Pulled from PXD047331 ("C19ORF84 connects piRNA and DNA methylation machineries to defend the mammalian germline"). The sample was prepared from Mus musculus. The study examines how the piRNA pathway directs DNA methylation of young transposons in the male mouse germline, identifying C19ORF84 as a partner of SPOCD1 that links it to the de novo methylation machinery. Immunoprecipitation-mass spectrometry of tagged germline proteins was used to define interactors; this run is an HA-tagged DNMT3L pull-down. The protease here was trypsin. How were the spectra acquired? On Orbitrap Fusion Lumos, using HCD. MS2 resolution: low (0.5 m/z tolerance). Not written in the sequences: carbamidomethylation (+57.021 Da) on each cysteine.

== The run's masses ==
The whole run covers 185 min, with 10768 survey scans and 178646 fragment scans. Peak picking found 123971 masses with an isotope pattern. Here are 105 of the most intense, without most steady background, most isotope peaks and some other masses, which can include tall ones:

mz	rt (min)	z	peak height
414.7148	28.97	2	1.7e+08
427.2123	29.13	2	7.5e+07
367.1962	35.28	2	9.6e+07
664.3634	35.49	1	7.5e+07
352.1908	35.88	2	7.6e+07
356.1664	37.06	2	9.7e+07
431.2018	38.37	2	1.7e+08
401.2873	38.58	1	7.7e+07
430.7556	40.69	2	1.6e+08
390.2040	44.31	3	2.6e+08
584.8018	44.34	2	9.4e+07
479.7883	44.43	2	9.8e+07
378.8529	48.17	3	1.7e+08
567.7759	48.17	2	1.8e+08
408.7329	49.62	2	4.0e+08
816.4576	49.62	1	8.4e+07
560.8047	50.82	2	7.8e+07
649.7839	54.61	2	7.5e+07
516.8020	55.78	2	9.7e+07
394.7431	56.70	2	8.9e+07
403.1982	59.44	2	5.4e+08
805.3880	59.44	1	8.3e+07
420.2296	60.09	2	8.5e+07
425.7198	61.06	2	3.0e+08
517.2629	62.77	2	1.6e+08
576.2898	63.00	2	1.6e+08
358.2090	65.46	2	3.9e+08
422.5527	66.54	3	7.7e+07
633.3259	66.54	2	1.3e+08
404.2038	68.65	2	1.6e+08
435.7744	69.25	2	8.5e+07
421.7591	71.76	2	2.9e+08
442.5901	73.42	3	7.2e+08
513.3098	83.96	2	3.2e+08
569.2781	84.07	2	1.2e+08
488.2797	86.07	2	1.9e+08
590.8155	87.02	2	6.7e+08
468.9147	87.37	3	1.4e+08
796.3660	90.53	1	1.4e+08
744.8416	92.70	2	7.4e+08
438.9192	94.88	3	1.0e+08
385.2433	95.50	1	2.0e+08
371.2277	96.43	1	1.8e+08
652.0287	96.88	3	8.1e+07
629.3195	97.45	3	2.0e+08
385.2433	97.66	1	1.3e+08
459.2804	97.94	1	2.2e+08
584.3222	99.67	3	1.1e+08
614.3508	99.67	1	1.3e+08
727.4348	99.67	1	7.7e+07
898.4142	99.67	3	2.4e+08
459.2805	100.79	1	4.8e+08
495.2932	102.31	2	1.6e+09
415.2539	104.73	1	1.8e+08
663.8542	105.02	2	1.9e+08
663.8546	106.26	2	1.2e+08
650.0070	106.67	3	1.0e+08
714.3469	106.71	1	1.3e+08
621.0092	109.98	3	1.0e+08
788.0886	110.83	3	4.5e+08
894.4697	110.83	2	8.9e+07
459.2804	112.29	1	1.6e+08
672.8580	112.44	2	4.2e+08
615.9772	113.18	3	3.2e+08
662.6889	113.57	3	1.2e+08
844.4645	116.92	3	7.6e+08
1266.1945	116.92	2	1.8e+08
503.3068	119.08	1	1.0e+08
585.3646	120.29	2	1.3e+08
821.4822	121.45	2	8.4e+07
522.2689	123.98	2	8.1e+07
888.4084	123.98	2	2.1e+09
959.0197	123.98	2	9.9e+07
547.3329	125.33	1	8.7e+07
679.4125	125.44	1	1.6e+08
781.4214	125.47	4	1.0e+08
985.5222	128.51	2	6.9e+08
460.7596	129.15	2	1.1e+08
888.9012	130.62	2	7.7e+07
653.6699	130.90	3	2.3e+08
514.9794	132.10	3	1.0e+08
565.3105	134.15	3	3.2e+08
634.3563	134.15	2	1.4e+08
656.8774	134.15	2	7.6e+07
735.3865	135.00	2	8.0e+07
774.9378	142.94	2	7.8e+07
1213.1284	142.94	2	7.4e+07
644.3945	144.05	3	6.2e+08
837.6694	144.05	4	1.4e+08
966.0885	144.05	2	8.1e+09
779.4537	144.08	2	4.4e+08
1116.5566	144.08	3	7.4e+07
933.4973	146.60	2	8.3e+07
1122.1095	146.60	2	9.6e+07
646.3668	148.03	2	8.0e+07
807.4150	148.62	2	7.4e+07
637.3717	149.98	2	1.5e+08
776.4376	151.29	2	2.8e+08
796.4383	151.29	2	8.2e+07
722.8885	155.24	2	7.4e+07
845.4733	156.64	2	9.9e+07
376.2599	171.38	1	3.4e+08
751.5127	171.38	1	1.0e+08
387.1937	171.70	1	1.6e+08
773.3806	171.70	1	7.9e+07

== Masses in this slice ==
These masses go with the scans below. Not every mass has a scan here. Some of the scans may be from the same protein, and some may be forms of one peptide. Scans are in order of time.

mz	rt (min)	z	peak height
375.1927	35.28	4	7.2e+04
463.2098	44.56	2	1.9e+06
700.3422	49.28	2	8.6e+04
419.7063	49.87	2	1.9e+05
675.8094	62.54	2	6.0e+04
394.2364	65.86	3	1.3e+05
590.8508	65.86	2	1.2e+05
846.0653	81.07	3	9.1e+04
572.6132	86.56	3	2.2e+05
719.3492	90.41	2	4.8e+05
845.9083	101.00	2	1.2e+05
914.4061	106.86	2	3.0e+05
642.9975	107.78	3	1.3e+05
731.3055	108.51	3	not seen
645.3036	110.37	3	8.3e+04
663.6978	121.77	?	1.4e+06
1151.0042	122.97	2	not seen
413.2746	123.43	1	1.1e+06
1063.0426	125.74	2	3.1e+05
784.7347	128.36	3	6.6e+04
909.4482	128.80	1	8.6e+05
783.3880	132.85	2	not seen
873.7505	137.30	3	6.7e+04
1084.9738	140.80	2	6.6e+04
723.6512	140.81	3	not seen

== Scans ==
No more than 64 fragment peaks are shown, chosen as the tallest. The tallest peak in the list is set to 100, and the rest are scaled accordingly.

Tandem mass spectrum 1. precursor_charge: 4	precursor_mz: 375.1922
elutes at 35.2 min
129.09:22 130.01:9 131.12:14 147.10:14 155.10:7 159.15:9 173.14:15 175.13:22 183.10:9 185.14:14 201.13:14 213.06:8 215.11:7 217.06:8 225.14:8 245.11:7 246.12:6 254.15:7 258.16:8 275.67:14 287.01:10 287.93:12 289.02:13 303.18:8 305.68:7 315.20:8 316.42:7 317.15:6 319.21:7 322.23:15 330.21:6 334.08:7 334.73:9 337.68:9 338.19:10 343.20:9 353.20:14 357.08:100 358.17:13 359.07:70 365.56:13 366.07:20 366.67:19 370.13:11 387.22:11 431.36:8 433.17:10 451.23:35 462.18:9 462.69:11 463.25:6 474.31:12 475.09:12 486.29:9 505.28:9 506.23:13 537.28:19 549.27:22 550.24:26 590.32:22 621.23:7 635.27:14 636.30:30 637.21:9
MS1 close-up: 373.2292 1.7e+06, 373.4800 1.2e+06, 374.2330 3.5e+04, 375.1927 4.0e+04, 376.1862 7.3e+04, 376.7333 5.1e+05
Identified fragments:
* 175.13 = y1 +R
* 258.16 = b2 +EQ
* 387.22 = b3 +E
* 550.24 = b4 +Y
* 505.28 = b8 2+
* 370.13 = b3-NH3
* 359.07 = a3
Sequences that fit:
- EQEYQAFLARSR (0.65)

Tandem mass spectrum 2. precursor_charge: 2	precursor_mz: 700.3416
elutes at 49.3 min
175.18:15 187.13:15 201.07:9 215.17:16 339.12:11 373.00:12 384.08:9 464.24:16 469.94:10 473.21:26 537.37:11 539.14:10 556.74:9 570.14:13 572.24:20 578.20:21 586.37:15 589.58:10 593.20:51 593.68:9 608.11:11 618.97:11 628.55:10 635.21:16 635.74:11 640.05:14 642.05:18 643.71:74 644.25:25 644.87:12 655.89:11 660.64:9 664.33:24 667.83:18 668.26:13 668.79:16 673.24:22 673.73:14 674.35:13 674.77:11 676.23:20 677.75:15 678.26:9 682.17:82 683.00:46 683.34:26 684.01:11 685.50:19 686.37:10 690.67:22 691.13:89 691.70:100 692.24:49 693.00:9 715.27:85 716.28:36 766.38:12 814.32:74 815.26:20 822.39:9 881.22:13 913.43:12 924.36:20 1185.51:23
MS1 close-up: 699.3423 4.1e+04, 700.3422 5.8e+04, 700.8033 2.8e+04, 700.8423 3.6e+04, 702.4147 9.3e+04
Identified fragments:
* 175.18 = y1 +R
* 464.24 = y3 +CE
* 578.20 = y4 +N
* 715.27 = y5 +H
* 814.32 = y6 +V
* 913.43 = y7 +V
* 1185.51 = y10 +GTN
* 593.20 = y10 2+
* 643.71 = y11 2+ +T
* 215.17 = b2 +IT
* 586.37 = b6
* 685.50 = b7 +V
* 822.39 = b8 +H
* 668.26 = b7-NH3
* 187.13 = a2
* 691.70 = prec-H2O 2+
* 686.37 = b7 13C
* 716.28 = y5 13C
* 815.26 = y6 13C
Sequences that fit:
- ITGTNVVHNCER (0.99)

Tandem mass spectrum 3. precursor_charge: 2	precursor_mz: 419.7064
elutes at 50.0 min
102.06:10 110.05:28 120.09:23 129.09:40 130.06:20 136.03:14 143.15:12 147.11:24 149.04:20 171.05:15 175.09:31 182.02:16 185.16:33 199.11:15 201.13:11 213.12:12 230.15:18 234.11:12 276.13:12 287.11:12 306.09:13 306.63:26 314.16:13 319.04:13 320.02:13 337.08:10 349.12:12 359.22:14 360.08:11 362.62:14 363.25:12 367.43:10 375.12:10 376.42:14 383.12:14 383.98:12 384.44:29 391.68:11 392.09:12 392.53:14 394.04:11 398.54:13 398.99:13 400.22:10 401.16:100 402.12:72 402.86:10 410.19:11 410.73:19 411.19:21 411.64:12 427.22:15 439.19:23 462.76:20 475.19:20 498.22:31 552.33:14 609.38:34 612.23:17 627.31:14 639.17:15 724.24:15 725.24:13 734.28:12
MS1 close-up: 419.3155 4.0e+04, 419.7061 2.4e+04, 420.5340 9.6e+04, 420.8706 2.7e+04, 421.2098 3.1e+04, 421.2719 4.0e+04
Identified fragments:
* 175.09 = y1 +R
* 276.13 = y2 +T
* 439.19 = y3 +Y
* 552.33 = y4 +I
* 609.38 = y5 +G
* 724.24 = y6 +D
* 230.15 = b2 +ND
* 287.11 = b3 +G
* 213.12 = b2-NH3
* 383.12 = b4-NH3
* 410.73 = prec-H2O 2+
* 136.03 = Imm-Y
Sequences that fit:
- NDGIYTR (0.98)

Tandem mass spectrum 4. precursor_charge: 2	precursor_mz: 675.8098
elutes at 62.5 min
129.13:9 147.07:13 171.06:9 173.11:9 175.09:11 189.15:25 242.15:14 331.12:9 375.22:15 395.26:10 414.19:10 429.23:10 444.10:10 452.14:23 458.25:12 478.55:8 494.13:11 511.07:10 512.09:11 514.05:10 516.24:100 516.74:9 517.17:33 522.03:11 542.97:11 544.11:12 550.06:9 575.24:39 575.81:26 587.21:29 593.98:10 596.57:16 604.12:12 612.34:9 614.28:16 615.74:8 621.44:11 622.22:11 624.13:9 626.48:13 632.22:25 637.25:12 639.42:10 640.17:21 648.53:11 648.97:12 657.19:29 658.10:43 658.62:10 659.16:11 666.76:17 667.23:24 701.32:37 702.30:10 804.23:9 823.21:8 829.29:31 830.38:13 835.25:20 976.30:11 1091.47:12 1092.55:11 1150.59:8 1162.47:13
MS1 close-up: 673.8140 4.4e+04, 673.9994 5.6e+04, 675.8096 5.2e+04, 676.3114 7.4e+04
Identified fragments:
* 175.09 = y1 +R
* 516.24 = y4 +PPM[+15.9949]
* 587.21 = y5 +A
* 701.32 = y6 +N
* 829.29 = y7 +Q
* 976.30 = y8 +F
* 1091.47 = y9 +D
* 1162.47 = y10 +A
* 189.15 = b2 +TS
* 375.22 = b4 +AD
* 522.03 = b5 +F
* 835.25 = b8 +QNA
* 171.06 = b2-H2O
* 242.15 = b3-H2O
* 632.22 = b6-H2O
* 494.13 = a5
* 666.76 = prec-H2O 2+
* 702.30 = y6 13C
* 830.38 = y7 13C
Sequences that fit:
- TSADFQNAPPM[+15.9949]R (0.99)

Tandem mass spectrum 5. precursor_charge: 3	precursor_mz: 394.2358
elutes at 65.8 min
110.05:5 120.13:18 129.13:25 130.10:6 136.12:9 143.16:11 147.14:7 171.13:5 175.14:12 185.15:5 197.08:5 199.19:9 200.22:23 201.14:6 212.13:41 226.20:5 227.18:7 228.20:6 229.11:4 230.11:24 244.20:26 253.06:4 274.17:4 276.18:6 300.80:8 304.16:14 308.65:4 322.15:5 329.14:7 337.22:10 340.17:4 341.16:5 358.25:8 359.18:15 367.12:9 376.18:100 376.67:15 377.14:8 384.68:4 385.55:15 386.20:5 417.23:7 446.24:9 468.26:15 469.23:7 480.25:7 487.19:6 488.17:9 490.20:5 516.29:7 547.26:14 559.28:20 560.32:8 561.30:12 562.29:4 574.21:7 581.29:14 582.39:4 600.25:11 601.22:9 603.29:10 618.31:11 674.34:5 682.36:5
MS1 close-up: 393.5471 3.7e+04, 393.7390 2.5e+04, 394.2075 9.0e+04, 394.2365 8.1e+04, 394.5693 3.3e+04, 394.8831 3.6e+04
Identified fragments:
* 147.14 = y1 +K
* 244.20 = y2 +P
* 359.18 = y3 +D
* 487.19 = y4 +Q
* 600.25 = y5 +L
* 300.80 = y5 2+
* 468.26 = b4
* 581.29 = b5 +I
* 129.13 = y1-H2O
* 341.16 = y3-H2O
* 337.22 = b3-H2O
* 582.39 = b5 13C
Sequences that fit:
- KPEIILQDPK (0.99)

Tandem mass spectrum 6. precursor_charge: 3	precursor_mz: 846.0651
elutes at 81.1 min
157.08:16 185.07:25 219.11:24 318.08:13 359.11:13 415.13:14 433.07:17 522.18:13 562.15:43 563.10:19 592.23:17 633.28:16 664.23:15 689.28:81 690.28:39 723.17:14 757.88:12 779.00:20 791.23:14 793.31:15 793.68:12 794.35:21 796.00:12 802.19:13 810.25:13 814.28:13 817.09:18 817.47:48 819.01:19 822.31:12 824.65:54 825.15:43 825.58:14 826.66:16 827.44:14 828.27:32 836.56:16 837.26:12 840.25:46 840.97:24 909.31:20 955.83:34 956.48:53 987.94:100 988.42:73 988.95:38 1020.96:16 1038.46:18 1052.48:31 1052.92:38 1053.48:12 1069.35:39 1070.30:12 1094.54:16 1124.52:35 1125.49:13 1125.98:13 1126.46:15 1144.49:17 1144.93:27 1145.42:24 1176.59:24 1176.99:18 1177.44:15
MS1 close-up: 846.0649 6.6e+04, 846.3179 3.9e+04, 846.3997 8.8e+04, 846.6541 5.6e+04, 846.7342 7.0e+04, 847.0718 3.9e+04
Identified fragments:
* 359.11 = y3 +PSR
* 522.18 = y4 +Y
* 822.31 = y7 +TAQ
* 909.31 = y8 +S
* 1124.52 = y10 +SQ
* 826.66 = y15 2+
* 987.94 = y18 2+ +PLL
* 1052.92 = y19 2+ +E
* 1126.46 = y20 2+ +M[+15.9949]
* 1176.59 = y21 2+ +T
* 185.07 = b2 +SP
* 433.07 = b4 +TM[+15.9949]
* 562.15 = b5 +E
* 956.48 = b9
* 814.28 = b15 2+
* 415.13 = b4-H2O
* 157.08 = a2 or y1-H2O
* 633.28 = b12 2+ or y5-NH3
* 817.47 = y22 3+ or y15-H2O 2+
* 840.25 = prec-H2O 3+
* 563.10 = b5 13C
* 1125.49 = y10 13C
Sequences that fit:
- SPTM[+15.9949]EPLLATAHM[+15.9949]SQSTAQYPSR (0.99)

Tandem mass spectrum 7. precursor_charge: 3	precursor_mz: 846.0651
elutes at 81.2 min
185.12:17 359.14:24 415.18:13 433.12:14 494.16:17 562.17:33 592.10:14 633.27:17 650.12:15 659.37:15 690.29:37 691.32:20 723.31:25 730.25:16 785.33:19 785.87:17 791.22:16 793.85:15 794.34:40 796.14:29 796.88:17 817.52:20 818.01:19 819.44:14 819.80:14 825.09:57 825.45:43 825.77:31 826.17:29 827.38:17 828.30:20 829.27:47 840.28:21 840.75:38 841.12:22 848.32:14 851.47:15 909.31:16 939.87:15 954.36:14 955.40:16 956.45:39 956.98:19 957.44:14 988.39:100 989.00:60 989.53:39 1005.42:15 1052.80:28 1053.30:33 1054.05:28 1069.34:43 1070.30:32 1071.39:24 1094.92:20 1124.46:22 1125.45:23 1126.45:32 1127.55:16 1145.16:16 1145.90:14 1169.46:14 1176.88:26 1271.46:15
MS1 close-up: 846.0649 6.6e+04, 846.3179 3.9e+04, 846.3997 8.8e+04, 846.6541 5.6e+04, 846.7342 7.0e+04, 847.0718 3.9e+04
The same precursor as scan 6 and at about the same time. The peaks in common include that scan's b9, y3, y8, y10, y18 2+, y19 2+, y20 2+ and y21 2+.
Identified fragments:
* 359.14 = y3 +PSR
* 650.12 = y5 +QY
* 909.31 = y8 +STA
* 1124.46 = y10 +SQ
* 1271.46 = y11 +M[+15.9949]
* 494.16 = y13 3+ +AH
* 791.22 = y14 2+ +T
* 939.87 = y17 2+ +LLA
* 988.39 = y18 2+ +P
* 1052.80 = y19 2+ +E
* 1126.45 = y20 2+ +M[+15.9949]
* 1176.88 = y21 2+ +T
* 185.12 = b2 +SP
* 433.12 = b4 +TM[+15.9949]
* 562.17 = b5 +E
* 659.37 = b6 +P
* 956.45 = b9 +LLA
* 415.18 = b4-H2O
* 633.27 = b12 2+ or y5-NH3
* 840.28 = prec-H2O 3+
Sequences that fit:
- SPTM[+15.9949]EPLLATAHM[+15.9949]SQSTAQYPSR (0.99)

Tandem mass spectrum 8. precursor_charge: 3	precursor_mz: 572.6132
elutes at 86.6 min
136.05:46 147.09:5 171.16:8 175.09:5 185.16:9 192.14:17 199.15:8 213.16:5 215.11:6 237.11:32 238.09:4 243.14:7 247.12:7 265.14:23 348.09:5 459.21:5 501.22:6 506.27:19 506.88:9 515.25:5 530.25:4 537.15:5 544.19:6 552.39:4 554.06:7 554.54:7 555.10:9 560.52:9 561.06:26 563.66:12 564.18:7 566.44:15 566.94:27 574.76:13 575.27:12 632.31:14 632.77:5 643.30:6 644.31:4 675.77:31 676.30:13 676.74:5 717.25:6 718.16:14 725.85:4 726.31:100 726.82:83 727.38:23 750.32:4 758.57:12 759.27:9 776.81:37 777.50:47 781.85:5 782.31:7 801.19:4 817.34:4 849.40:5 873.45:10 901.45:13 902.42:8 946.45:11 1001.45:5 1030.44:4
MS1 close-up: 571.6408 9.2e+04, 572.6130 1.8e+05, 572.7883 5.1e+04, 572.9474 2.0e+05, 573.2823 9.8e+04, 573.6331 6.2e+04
Identified fragments:
* 175.09 = y1 +R
* 515.25 = y4 +LNI
* 643.30 = y5 +K
* 758.57 = y6 +D
* 873.45 = y7 +D
* 1001.45 = y8 +Q
* 501.22 = y8 2+
* 574.76 = y9 2+ +F
* 632.31 = y10 2+ +D
* 675.77 = y11 2+ +S
* 726.31 = y12 2+ +T
* 776.81 = y13 2+ +T
* 265.14 = b2 +YT
* 247.12 = b2-H2O
* 348.09 = b3-H2O
* 237.11 = a2
* 566.94 = prec-H2O 3+
* 136.05 = Imm-Y
Sequences that fit:
- YTTSDFQDDKLNIR (0.99)

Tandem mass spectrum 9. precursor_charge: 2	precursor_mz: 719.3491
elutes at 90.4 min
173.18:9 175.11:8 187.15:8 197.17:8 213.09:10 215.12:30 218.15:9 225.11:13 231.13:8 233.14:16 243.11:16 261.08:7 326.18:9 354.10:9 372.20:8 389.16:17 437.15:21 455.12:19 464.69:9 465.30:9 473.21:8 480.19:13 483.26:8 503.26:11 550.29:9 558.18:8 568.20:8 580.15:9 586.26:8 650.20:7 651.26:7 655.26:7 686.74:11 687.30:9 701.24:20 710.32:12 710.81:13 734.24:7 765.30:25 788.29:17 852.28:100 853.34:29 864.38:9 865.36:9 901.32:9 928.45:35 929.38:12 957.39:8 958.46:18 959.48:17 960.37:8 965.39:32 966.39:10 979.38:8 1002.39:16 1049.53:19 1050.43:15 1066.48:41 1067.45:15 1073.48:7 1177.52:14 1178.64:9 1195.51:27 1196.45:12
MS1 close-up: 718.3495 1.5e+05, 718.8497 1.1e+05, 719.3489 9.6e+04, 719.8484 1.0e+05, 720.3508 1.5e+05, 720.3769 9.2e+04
Identified fragments:
* 175.11 = y1 +R
* 503.26 = y5
* 650.20 = y6 +M[+15.9949]
* 765.30 = y7 +D
* 852.28 = y8 +S
* 965.39 = y9 +L
* 483.26 = y9 2+
* 1066.48 = y10 +T
* 1195.51 = y11 +E
* 243.11 = b2 +EL
* 372.20 = b3 +E
* 473.21 = b4 +T
* 586.26 = b5 +L
* 788.29 = b7 +SD
* 1177.52 = y11-H2O
* 225.11 = b2-H2O
* 354.10 = b3-H2O
* 455.12 = b4-H2O
* 568.20 = b5-H2O
* 655.26 = b6-H2O
* 215.12 = a2
* 558.18 = a5
* 710.32 = prec-H2O 2+
* 853.34 = y8 13C
* 966.39 = y9 13C
* 1067.45 = y10 13C
* 1178.64 = y11-H2O 13C
* 1196.45 = y11 13C
Sequences that fit:
- ELETLSDM[+15.9949]TGGLR (0.99)

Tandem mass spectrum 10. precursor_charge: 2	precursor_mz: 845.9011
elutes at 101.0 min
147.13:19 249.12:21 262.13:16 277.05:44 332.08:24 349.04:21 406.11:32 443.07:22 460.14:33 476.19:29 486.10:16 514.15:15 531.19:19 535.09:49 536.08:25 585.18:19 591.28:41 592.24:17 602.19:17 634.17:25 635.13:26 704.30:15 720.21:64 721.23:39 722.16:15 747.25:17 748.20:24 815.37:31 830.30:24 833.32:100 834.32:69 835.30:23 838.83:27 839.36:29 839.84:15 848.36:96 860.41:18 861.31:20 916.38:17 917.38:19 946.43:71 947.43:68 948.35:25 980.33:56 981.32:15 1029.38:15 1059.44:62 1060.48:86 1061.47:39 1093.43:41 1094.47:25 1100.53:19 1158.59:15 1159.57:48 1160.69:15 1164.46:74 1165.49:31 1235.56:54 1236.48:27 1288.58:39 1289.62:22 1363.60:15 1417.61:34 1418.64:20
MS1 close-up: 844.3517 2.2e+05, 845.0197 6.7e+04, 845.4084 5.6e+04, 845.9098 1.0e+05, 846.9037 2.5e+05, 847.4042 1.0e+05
Identified fragments:
* 147.13 = y1 +K
* 262.13 = y2 +D
* 830.30 = y8
* 1060.48 = y10 +ET
* 1159.57 = y11 +V
* 1288.58 = y12 +E
* 332.08 = b3 +[+42.0106]-MTG
* 861.31 = b8
* 514.15 = b5-H2O
* 1061.47 = y10 13C
* 1160.69 = y11 13C
* 1289.62 = y12 13C
Sequences that fit:
- [+42.0106]-MTGAEVETGSQAKPDK (0.90)

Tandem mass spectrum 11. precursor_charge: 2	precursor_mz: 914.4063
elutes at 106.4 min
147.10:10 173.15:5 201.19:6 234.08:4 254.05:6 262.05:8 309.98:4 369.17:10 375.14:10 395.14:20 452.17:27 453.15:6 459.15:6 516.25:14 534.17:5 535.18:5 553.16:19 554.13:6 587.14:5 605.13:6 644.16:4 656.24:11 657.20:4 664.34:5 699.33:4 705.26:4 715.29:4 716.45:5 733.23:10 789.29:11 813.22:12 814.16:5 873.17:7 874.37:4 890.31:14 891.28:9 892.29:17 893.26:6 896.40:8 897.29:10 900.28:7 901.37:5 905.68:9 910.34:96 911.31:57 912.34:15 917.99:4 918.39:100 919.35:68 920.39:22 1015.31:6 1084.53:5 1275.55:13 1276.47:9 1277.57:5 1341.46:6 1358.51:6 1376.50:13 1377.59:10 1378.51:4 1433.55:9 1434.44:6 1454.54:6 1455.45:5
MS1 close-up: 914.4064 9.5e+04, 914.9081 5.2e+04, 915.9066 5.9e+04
Identified fragments: no assignments
Sequences that fit: not identified

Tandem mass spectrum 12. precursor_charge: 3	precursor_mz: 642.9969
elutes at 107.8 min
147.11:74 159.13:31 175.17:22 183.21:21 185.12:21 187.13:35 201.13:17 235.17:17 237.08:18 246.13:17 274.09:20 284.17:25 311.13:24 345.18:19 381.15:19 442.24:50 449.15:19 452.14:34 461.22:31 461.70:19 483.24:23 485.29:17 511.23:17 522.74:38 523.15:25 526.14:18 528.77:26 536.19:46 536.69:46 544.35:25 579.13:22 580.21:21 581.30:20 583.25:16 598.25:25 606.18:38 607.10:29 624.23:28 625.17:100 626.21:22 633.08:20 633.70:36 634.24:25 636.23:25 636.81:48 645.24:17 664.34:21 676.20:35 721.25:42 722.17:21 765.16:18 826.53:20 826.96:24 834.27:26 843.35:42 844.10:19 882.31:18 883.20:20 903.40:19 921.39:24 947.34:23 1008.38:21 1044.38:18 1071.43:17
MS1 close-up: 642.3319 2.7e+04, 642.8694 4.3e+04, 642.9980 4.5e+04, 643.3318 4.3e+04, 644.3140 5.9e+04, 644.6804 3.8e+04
Identified fragments: no assignments
Sequences that fit: unknown

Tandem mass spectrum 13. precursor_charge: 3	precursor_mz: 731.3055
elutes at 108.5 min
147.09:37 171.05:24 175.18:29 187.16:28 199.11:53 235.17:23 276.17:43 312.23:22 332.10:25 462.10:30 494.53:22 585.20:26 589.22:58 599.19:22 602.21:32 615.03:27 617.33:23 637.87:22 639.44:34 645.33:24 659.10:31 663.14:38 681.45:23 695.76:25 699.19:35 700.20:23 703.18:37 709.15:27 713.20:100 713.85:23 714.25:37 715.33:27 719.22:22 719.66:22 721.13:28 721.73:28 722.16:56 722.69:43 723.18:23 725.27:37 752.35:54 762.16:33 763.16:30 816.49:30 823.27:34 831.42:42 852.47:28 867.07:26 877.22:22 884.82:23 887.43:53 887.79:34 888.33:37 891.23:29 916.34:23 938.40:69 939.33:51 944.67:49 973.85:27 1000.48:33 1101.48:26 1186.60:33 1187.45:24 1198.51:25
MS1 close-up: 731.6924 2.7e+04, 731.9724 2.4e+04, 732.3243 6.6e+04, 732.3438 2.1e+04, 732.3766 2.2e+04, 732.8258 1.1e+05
Identified fragments:
* 175.18 = y1 +R
* 276.17 = y2 +T
* 589.22 = y5 +TVL
* 752.35 = y6 +Y
* 938.40 = y8 +DA
* 887.43 = y15 2+
* 663.14 = b5
* 332.10 = b5 2+
* 762.16 = b6 +V
* 891.23 = b7 +E
* 721.13 = b12 2+
* 1000.48 = b17-H2O 2+
* 823.27 = y7 or y14 2+
* 725.27 = prec-H2O 3+
* 939.33 = y8 13C
Sequences that fit:
- CEEEDVEM[+15.9949]SEDAYTVLTR (0.99)

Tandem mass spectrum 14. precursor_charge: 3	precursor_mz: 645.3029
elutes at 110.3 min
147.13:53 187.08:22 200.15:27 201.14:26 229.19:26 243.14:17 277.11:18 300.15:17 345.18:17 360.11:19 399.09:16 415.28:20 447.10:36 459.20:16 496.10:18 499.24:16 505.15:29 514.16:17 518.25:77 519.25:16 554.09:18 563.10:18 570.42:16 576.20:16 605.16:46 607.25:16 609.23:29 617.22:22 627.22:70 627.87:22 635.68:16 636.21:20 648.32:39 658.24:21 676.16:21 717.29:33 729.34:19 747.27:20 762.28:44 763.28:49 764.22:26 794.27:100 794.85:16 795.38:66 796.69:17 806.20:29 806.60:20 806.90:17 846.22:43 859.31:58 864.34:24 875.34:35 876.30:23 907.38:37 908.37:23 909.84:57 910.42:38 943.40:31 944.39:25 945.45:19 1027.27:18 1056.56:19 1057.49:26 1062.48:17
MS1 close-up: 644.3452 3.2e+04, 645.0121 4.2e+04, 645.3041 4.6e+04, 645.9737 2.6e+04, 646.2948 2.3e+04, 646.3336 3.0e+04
Identified fragments:
* 360.11 = y3 +QGR
* 447.10 = y4 +S
* 518.25 = y5 +A
* 794.27 = y7 +FE
* 907.38 = y8 +L
* 729.34 = y13 2+
* 277.11 = b2 +EM[+15.9949]
* 605.16 = b5 +VTQ
* 676.16 = b6 +A
* 763.28 = b7 +S
* 864.34 = b8 +T
* 1027.27 = b9 +Y
* 514.16 = b9 2+
* 459.20 = b4-H2O
* 658.24 = b6-H2O
* 505.15 = b9-H2O 2+
* 519.25 = y5 13C
* 764.22 = b7 13C
* 908.37 = y8 13C
Sequences that fit:
- EM[+15.9949]VTQASTYLFEASQGR (0.99)

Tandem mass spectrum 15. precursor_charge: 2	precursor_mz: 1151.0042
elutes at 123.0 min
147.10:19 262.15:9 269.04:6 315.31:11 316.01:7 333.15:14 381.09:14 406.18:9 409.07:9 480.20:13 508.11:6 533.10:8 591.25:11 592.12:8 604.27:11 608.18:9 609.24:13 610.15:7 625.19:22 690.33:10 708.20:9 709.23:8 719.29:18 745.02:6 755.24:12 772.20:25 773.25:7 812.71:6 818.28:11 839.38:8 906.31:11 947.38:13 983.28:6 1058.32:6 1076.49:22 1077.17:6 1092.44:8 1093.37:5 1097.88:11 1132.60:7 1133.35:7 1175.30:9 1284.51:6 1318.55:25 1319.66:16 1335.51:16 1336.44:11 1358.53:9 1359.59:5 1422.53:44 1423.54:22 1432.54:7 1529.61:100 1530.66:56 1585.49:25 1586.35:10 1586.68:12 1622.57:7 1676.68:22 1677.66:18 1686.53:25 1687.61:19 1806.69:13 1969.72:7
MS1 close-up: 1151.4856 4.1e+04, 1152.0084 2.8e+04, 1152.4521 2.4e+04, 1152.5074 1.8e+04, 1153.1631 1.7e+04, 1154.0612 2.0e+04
Identified fragments:
* 147.10 = y1 +K
* 591.25 = y5
* 690.33 = y6 +V
* 906.31 = y8 +SE
* 1092.44 = y9 +W
* 1318.55 = y11 +PE
* 1432.54 = y12 +N
* 1529.61 = y13 +P
* 1676.68 = y14 +F
* 839.38 = y14 2+
* 333.15 = b3 +M[+15.9949]GQ
* 625.19 = b5 +YE
* 772.20 = b6 +F
* 983.28 = b8 +PN
* 316.01 = b3-NH3
* 608.18 = b5-NH3
* 755.24 = b6-NH3
* 773.25 = b6 13C
* 1093.37 = y9 13C
* 1319.66 = y11 13C
* 1530.66 = y13 13C
* 1677.66 = y14 13C
Sequences that fit:
- M[+15.9949]GQYEFPNPEWSEVSEEVK (0.99)

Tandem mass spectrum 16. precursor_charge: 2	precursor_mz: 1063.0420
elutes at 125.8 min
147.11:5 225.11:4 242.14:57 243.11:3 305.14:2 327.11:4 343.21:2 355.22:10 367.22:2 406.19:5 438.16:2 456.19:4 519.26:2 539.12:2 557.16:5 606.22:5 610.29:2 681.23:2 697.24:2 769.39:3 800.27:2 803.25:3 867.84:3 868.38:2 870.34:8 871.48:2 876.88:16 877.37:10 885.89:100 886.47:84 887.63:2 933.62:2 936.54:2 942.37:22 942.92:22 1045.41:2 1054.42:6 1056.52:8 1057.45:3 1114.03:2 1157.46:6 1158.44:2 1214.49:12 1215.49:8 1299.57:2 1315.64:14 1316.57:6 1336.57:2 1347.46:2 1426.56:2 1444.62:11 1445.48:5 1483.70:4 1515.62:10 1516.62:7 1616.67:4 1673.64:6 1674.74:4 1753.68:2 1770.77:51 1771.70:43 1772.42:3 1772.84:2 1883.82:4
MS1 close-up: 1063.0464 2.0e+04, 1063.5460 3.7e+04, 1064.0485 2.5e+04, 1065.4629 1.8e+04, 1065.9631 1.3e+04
Identified fragments:
* 147.11 = y1 +K
* 305.14 = y3 +GT
* 406.19 = y4 +T
* 519.26 = y5 +I
* 606.22 = y6 +S
* 769.39 = y7 +Y
* 870.34 = y8 +T
* 1056.52 = y9 +W
* 1157.46 = y10 +T
* 1214.49 = y11 +G
* 1315.64 = y12 +T
* 1444.62 = y13 +E
* 1515.62 = y14 +A
* 1616.67 = y15 +T
* 1673.64 = y16 +G
* 1770.77 = y17 +P
* 885.89 = y17 2+
* 1883.82 = y18 +I
* 942.37 = y18 2+
* 242.14 = b2 +LQ
* 355.22 = b3 +I
* 610.29 = b6 +PGT
* 681.23 = b7 +A
* 1426.56 = y13-H2O
* 1753.68 = y17-NH3
* 876.88 = y17-H2O 2+
* 225.11 = b2-NH3
* 327.11 = a3
* 871.48 = y8 13C
* 1057.45 = y9 13C
* 1158.44 = y10 13C
* 1215.49 = y11 13C
* 1316.57 = y12 13C
* 1445.48 = y13 13C
* 1516.62 = y14 13C
* 1674.74 = y16 13C
* 1771.70 = y17 13C
Sequences that fit:
- LQIPGTAETGTWTYSITGTK (0.99)

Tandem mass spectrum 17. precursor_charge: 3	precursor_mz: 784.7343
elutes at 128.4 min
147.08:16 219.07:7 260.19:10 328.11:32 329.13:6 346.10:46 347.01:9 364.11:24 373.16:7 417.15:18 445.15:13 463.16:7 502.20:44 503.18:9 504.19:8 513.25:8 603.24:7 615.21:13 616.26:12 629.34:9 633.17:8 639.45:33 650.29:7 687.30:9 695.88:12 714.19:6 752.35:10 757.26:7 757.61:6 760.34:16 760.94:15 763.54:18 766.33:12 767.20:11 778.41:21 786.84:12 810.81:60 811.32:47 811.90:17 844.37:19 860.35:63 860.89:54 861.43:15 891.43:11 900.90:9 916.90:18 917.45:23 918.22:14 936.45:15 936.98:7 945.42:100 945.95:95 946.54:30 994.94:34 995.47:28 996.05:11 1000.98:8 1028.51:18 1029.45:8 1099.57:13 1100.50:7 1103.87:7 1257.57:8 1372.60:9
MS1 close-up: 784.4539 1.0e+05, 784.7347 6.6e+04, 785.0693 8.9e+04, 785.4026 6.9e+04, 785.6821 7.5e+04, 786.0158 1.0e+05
Identified fragments:
* 147.08 = y1 +K
* 260.19 = y2 +I
* 373.16 = y3 +L
* 650.29 = y5 +NY
* 778.41 = y6 +Q
* 891.43 = y7 +I
* 1028.51 = y8 +H
* 1099.57 = y9 +A
* 1257.57 = y11 +SA
* 629.34 = y11 2+
* 1372.60 = y12 +D
* 687.30 = y12 2+
* 810.81 = y14 2+ +TF
* 860.35 = y15 2+ +V
* 917.45 = y16 2+ +L
* 945.42 = y17 2+ +G
* 994.94 = y18 2+ +V
* 364.11 = b3 +ESM[+15.9949]
* 463.16 = b4 +V
* 633.17 = b6 +GL
* 936.45 = y17-H2O 2+
* 346.10 = b3-H2O
* 445.15 = b4-H2O
* 502.20 = b5-H2O
* 615.21 = b6-H2O
* 714.19 = b7-H2O
* 760.34 = y13 2+ or y6-H2O
* 503.18 = b5-H2O 13C
* 1029.45 = y8 13C
* 1100.50 = y9 13C
Sequences that fit:
- ESM[+15.9949]VGLVTFDSAAHIQNYLIK (0.99)

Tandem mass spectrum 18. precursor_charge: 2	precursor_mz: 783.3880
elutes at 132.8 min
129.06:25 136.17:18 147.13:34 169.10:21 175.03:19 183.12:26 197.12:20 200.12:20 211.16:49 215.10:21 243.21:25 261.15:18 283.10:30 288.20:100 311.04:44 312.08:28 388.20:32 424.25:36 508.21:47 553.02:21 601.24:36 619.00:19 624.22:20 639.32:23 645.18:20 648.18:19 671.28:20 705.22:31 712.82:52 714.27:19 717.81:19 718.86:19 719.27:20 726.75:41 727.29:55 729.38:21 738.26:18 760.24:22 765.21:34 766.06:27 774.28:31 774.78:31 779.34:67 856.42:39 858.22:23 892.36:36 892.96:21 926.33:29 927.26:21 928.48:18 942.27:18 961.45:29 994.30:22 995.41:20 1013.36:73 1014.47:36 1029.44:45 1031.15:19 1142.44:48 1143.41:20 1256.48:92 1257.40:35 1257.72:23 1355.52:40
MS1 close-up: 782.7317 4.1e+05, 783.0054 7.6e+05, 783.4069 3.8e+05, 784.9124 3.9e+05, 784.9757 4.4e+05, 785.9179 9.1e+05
Identified fragments:
* 147.13 = y1 +K
* 388.20 = y4 +PSG
* 648.18 = y6 +PY
* 942.27 = y8 +M[+15.9949]F
* 1029.44 = y9 +S
* 1142.44 = y10 +L
* 311.04 = b2 +FY
* 424.25 = b3 +L
* 624.22 = b5 +LS
* 129.06 = y1-H2O
* 283.10 = a2
* 774.28 = prec-H2O 2+
* 136.17 = Imm-Y
* 1143.41 = y10 13C
Sequences that fit:
- FYLLSM[+15.9949]FPYPSGK (0.99)

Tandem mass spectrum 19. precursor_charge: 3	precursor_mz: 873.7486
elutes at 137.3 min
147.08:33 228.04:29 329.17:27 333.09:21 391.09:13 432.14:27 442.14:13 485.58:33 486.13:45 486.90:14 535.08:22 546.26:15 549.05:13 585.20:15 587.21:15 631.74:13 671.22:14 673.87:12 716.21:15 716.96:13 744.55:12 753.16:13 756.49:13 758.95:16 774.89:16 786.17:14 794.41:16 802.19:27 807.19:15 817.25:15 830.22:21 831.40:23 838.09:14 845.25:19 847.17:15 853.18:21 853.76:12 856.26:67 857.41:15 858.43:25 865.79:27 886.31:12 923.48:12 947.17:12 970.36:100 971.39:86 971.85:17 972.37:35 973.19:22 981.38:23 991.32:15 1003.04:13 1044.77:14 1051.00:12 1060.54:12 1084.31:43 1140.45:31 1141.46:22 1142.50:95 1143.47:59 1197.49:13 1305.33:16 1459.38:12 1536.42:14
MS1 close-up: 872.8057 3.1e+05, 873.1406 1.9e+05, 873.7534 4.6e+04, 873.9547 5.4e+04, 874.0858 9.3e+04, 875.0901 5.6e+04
Identified fragments:
* 802.19 = y7
* 970.36 = y9 +PA
* 486.13 = y9 2+
* 1140.45 = y11 +GL
* 830.22 = y15 2+
* 981.38 = y18 2+ +PM[+15.9949]G
* 333.09 = b3 +GM[+15.9949]Q
* 432.14 = b4 +V
* 1536.42 = b14
* 856.26 = y8-NH3
* 923.48 = y17-H2O 2+
* 971.85 = y18-H2O 2+
* 886.31 = b8-NH3
* 857.41 = y8-NH3 13C
* 1141.46 = y11 13C
Sequences that fit:
- GM[+15.9949]QVINPM[+15.9949]GWDAFGLPAENAAIER (0.90)

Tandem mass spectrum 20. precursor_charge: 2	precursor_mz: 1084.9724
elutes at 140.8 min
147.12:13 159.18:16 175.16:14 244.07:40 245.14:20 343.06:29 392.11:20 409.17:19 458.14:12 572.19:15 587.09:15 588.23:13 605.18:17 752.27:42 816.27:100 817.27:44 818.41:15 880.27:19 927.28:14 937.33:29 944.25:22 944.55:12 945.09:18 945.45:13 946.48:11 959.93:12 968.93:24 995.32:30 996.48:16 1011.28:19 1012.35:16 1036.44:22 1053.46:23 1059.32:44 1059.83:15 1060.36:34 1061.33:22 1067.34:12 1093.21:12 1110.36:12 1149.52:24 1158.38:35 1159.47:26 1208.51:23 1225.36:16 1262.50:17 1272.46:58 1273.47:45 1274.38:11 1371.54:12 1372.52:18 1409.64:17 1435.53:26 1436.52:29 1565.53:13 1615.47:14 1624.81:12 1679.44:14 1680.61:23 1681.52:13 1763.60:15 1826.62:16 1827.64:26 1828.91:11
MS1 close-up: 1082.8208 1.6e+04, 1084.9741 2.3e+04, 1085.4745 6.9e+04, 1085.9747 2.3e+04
Identified fragments:
* 175.16 = y1 +R
* 409.17 = y3 +M[+15.9949]S
* 572.19 = y4 +Y
* 816.27 = y6 +PF
* 944.25 = y7 +Q
* 1059.32 = y8 +D
* 1158.38 = y9 +V
* 1272.46 = y10 +N
* 1435.53 = y11 +Y
* 1826.62 = y14 +FDE
* 244.07 = b2 +WG
* 343.06 = b3 +V
* 605.18 = b5 +FD
* 1011.28 = b8 +EYN
* 1110.36 = b9 +V
* 1225.36 = b10 +D
* 392.11 = y3-NH3
* 927.28 = y7-NH3
* 587.09 = b5-H2O
* 880.27 = b7-NH3
* 817.27 = y6 13C
* 1159.47 = y9 13C
* 1273.47 = y10 13C
* 1436.52 = y11 13C
Sequences that fit:
- WGVFDEYNVDQPFYM[+15.9949]SR (0.99)

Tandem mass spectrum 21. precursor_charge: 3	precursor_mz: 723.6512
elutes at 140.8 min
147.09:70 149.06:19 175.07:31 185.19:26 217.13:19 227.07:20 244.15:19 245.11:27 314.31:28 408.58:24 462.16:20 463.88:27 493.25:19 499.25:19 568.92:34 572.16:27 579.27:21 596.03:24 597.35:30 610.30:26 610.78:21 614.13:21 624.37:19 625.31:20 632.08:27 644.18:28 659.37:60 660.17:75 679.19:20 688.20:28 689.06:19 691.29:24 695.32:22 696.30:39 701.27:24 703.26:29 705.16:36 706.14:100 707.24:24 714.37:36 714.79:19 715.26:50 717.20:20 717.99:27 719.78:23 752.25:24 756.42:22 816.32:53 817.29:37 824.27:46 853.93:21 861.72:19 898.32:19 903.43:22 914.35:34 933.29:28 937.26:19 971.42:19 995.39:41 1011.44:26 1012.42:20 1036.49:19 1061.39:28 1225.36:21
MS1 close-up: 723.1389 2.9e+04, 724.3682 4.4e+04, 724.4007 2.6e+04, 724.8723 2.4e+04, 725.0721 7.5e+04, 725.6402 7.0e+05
Same neutral mass as scan 20, in a different charge state and at about the same time. The peaks in common include that scan's b2, b8, b10, y1, y4 and y6.
Identified fragments:
* 175.07 = y1 +R
* 572.16 = y4 +YM[+15.9949]S
* 816.32 = y6 +PF
* 914.35 = y14 2+
* 244.15 = b2 +WG
* 1011.44 = b8
* 1225.36 = b10 +VD
* 245.11 = y2-NH3
* 701.27 = y5-H2O
* 1012.42 = b8 13C
Sequences that fit:
- WGVFDEYNVDQPFYM[+15.9949]SR (0.99)

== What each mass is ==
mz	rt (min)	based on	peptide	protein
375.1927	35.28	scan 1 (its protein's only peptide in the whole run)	EQEYQAFLARSR (uncertain)	B4galnt1, if the peptide is right (rests on one peptide)
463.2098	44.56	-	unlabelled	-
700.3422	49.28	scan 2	ITGTNVVHNCER	Clca3a1
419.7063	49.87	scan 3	NDGIYTR	Clca3a1
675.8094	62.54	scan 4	TSADFQNAPPM[+15.9949]R	Clca3a1
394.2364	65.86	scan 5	KPEIILQDPK	Clca3a1
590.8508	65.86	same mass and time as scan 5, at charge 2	KPEIILQDPK	Clca3a1
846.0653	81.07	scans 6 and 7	SPTM[+15.9949]EPLLATAHM[+15.9949]SQSTAQYPSR	Clca3a1
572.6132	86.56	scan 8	YTTSDFQDDKLNIR	Clca3a1
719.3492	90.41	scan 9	ELETLSDM[+15.9949]TGGLR	Clca3a1
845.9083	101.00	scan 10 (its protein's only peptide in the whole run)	[+42.0106]-MTGAEVETGSQAKPDK	Gprasp2 (rests on one peptide)
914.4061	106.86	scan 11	unlabelled	-
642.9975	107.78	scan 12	unlabelled	-
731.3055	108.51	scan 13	CEEEDVEM[+15.9949]SEDAYTVLTR	Ruvbl2
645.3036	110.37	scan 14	EM[+15.9949]VTQASTYLFEASQGR	Clca3a1
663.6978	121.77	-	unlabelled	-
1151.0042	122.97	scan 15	M[+15.9949]GQYEFPNPEWSEVSEEVK	Mapkapk2
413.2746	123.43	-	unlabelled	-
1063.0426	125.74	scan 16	LQIPGTAETGTWTYSITGTK	Clca3a1
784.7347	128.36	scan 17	ESM[+15.9949]VGLVTFDSAAHIQNYLIK	Clca3a1
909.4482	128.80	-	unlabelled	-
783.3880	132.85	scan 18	FYLLSM[+15.9949]FPYPSGK	Lars2
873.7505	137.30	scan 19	GM[+15.9949]QVINPM[+15.9949]GWDAFGLPAENAAIER	Lars2
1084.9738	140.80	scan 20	WGVFDEYNVDQPFYM[+15.9949]SR	Clca3a1
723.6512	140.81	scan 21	WGVFDEYNVDQPFYM[+15.9949]SR	Clca3a1

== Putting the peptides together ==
- Scans 2, 3, 4, 5, 6, 7, 8, 9, 14, 16, 17, 20 and 21: 11 peptides of Calcium-activated chloride channel regulator 3A-1 (Clca3a1, Q9QX15). These scans cover residues 54-70, 162-178, 191-202, 278-289, 343-363, 447-459, 527-536, 540-553, 557-576, 590-612 and 659-665 of its 902 residues.
- Scans 18 and 19: 2 peptides of Probable leucine--tRNA ligase, mitochondrial (Lars2, Q8VDC0). These scans cover residues 83-95 and 118-141 of its 902 residues.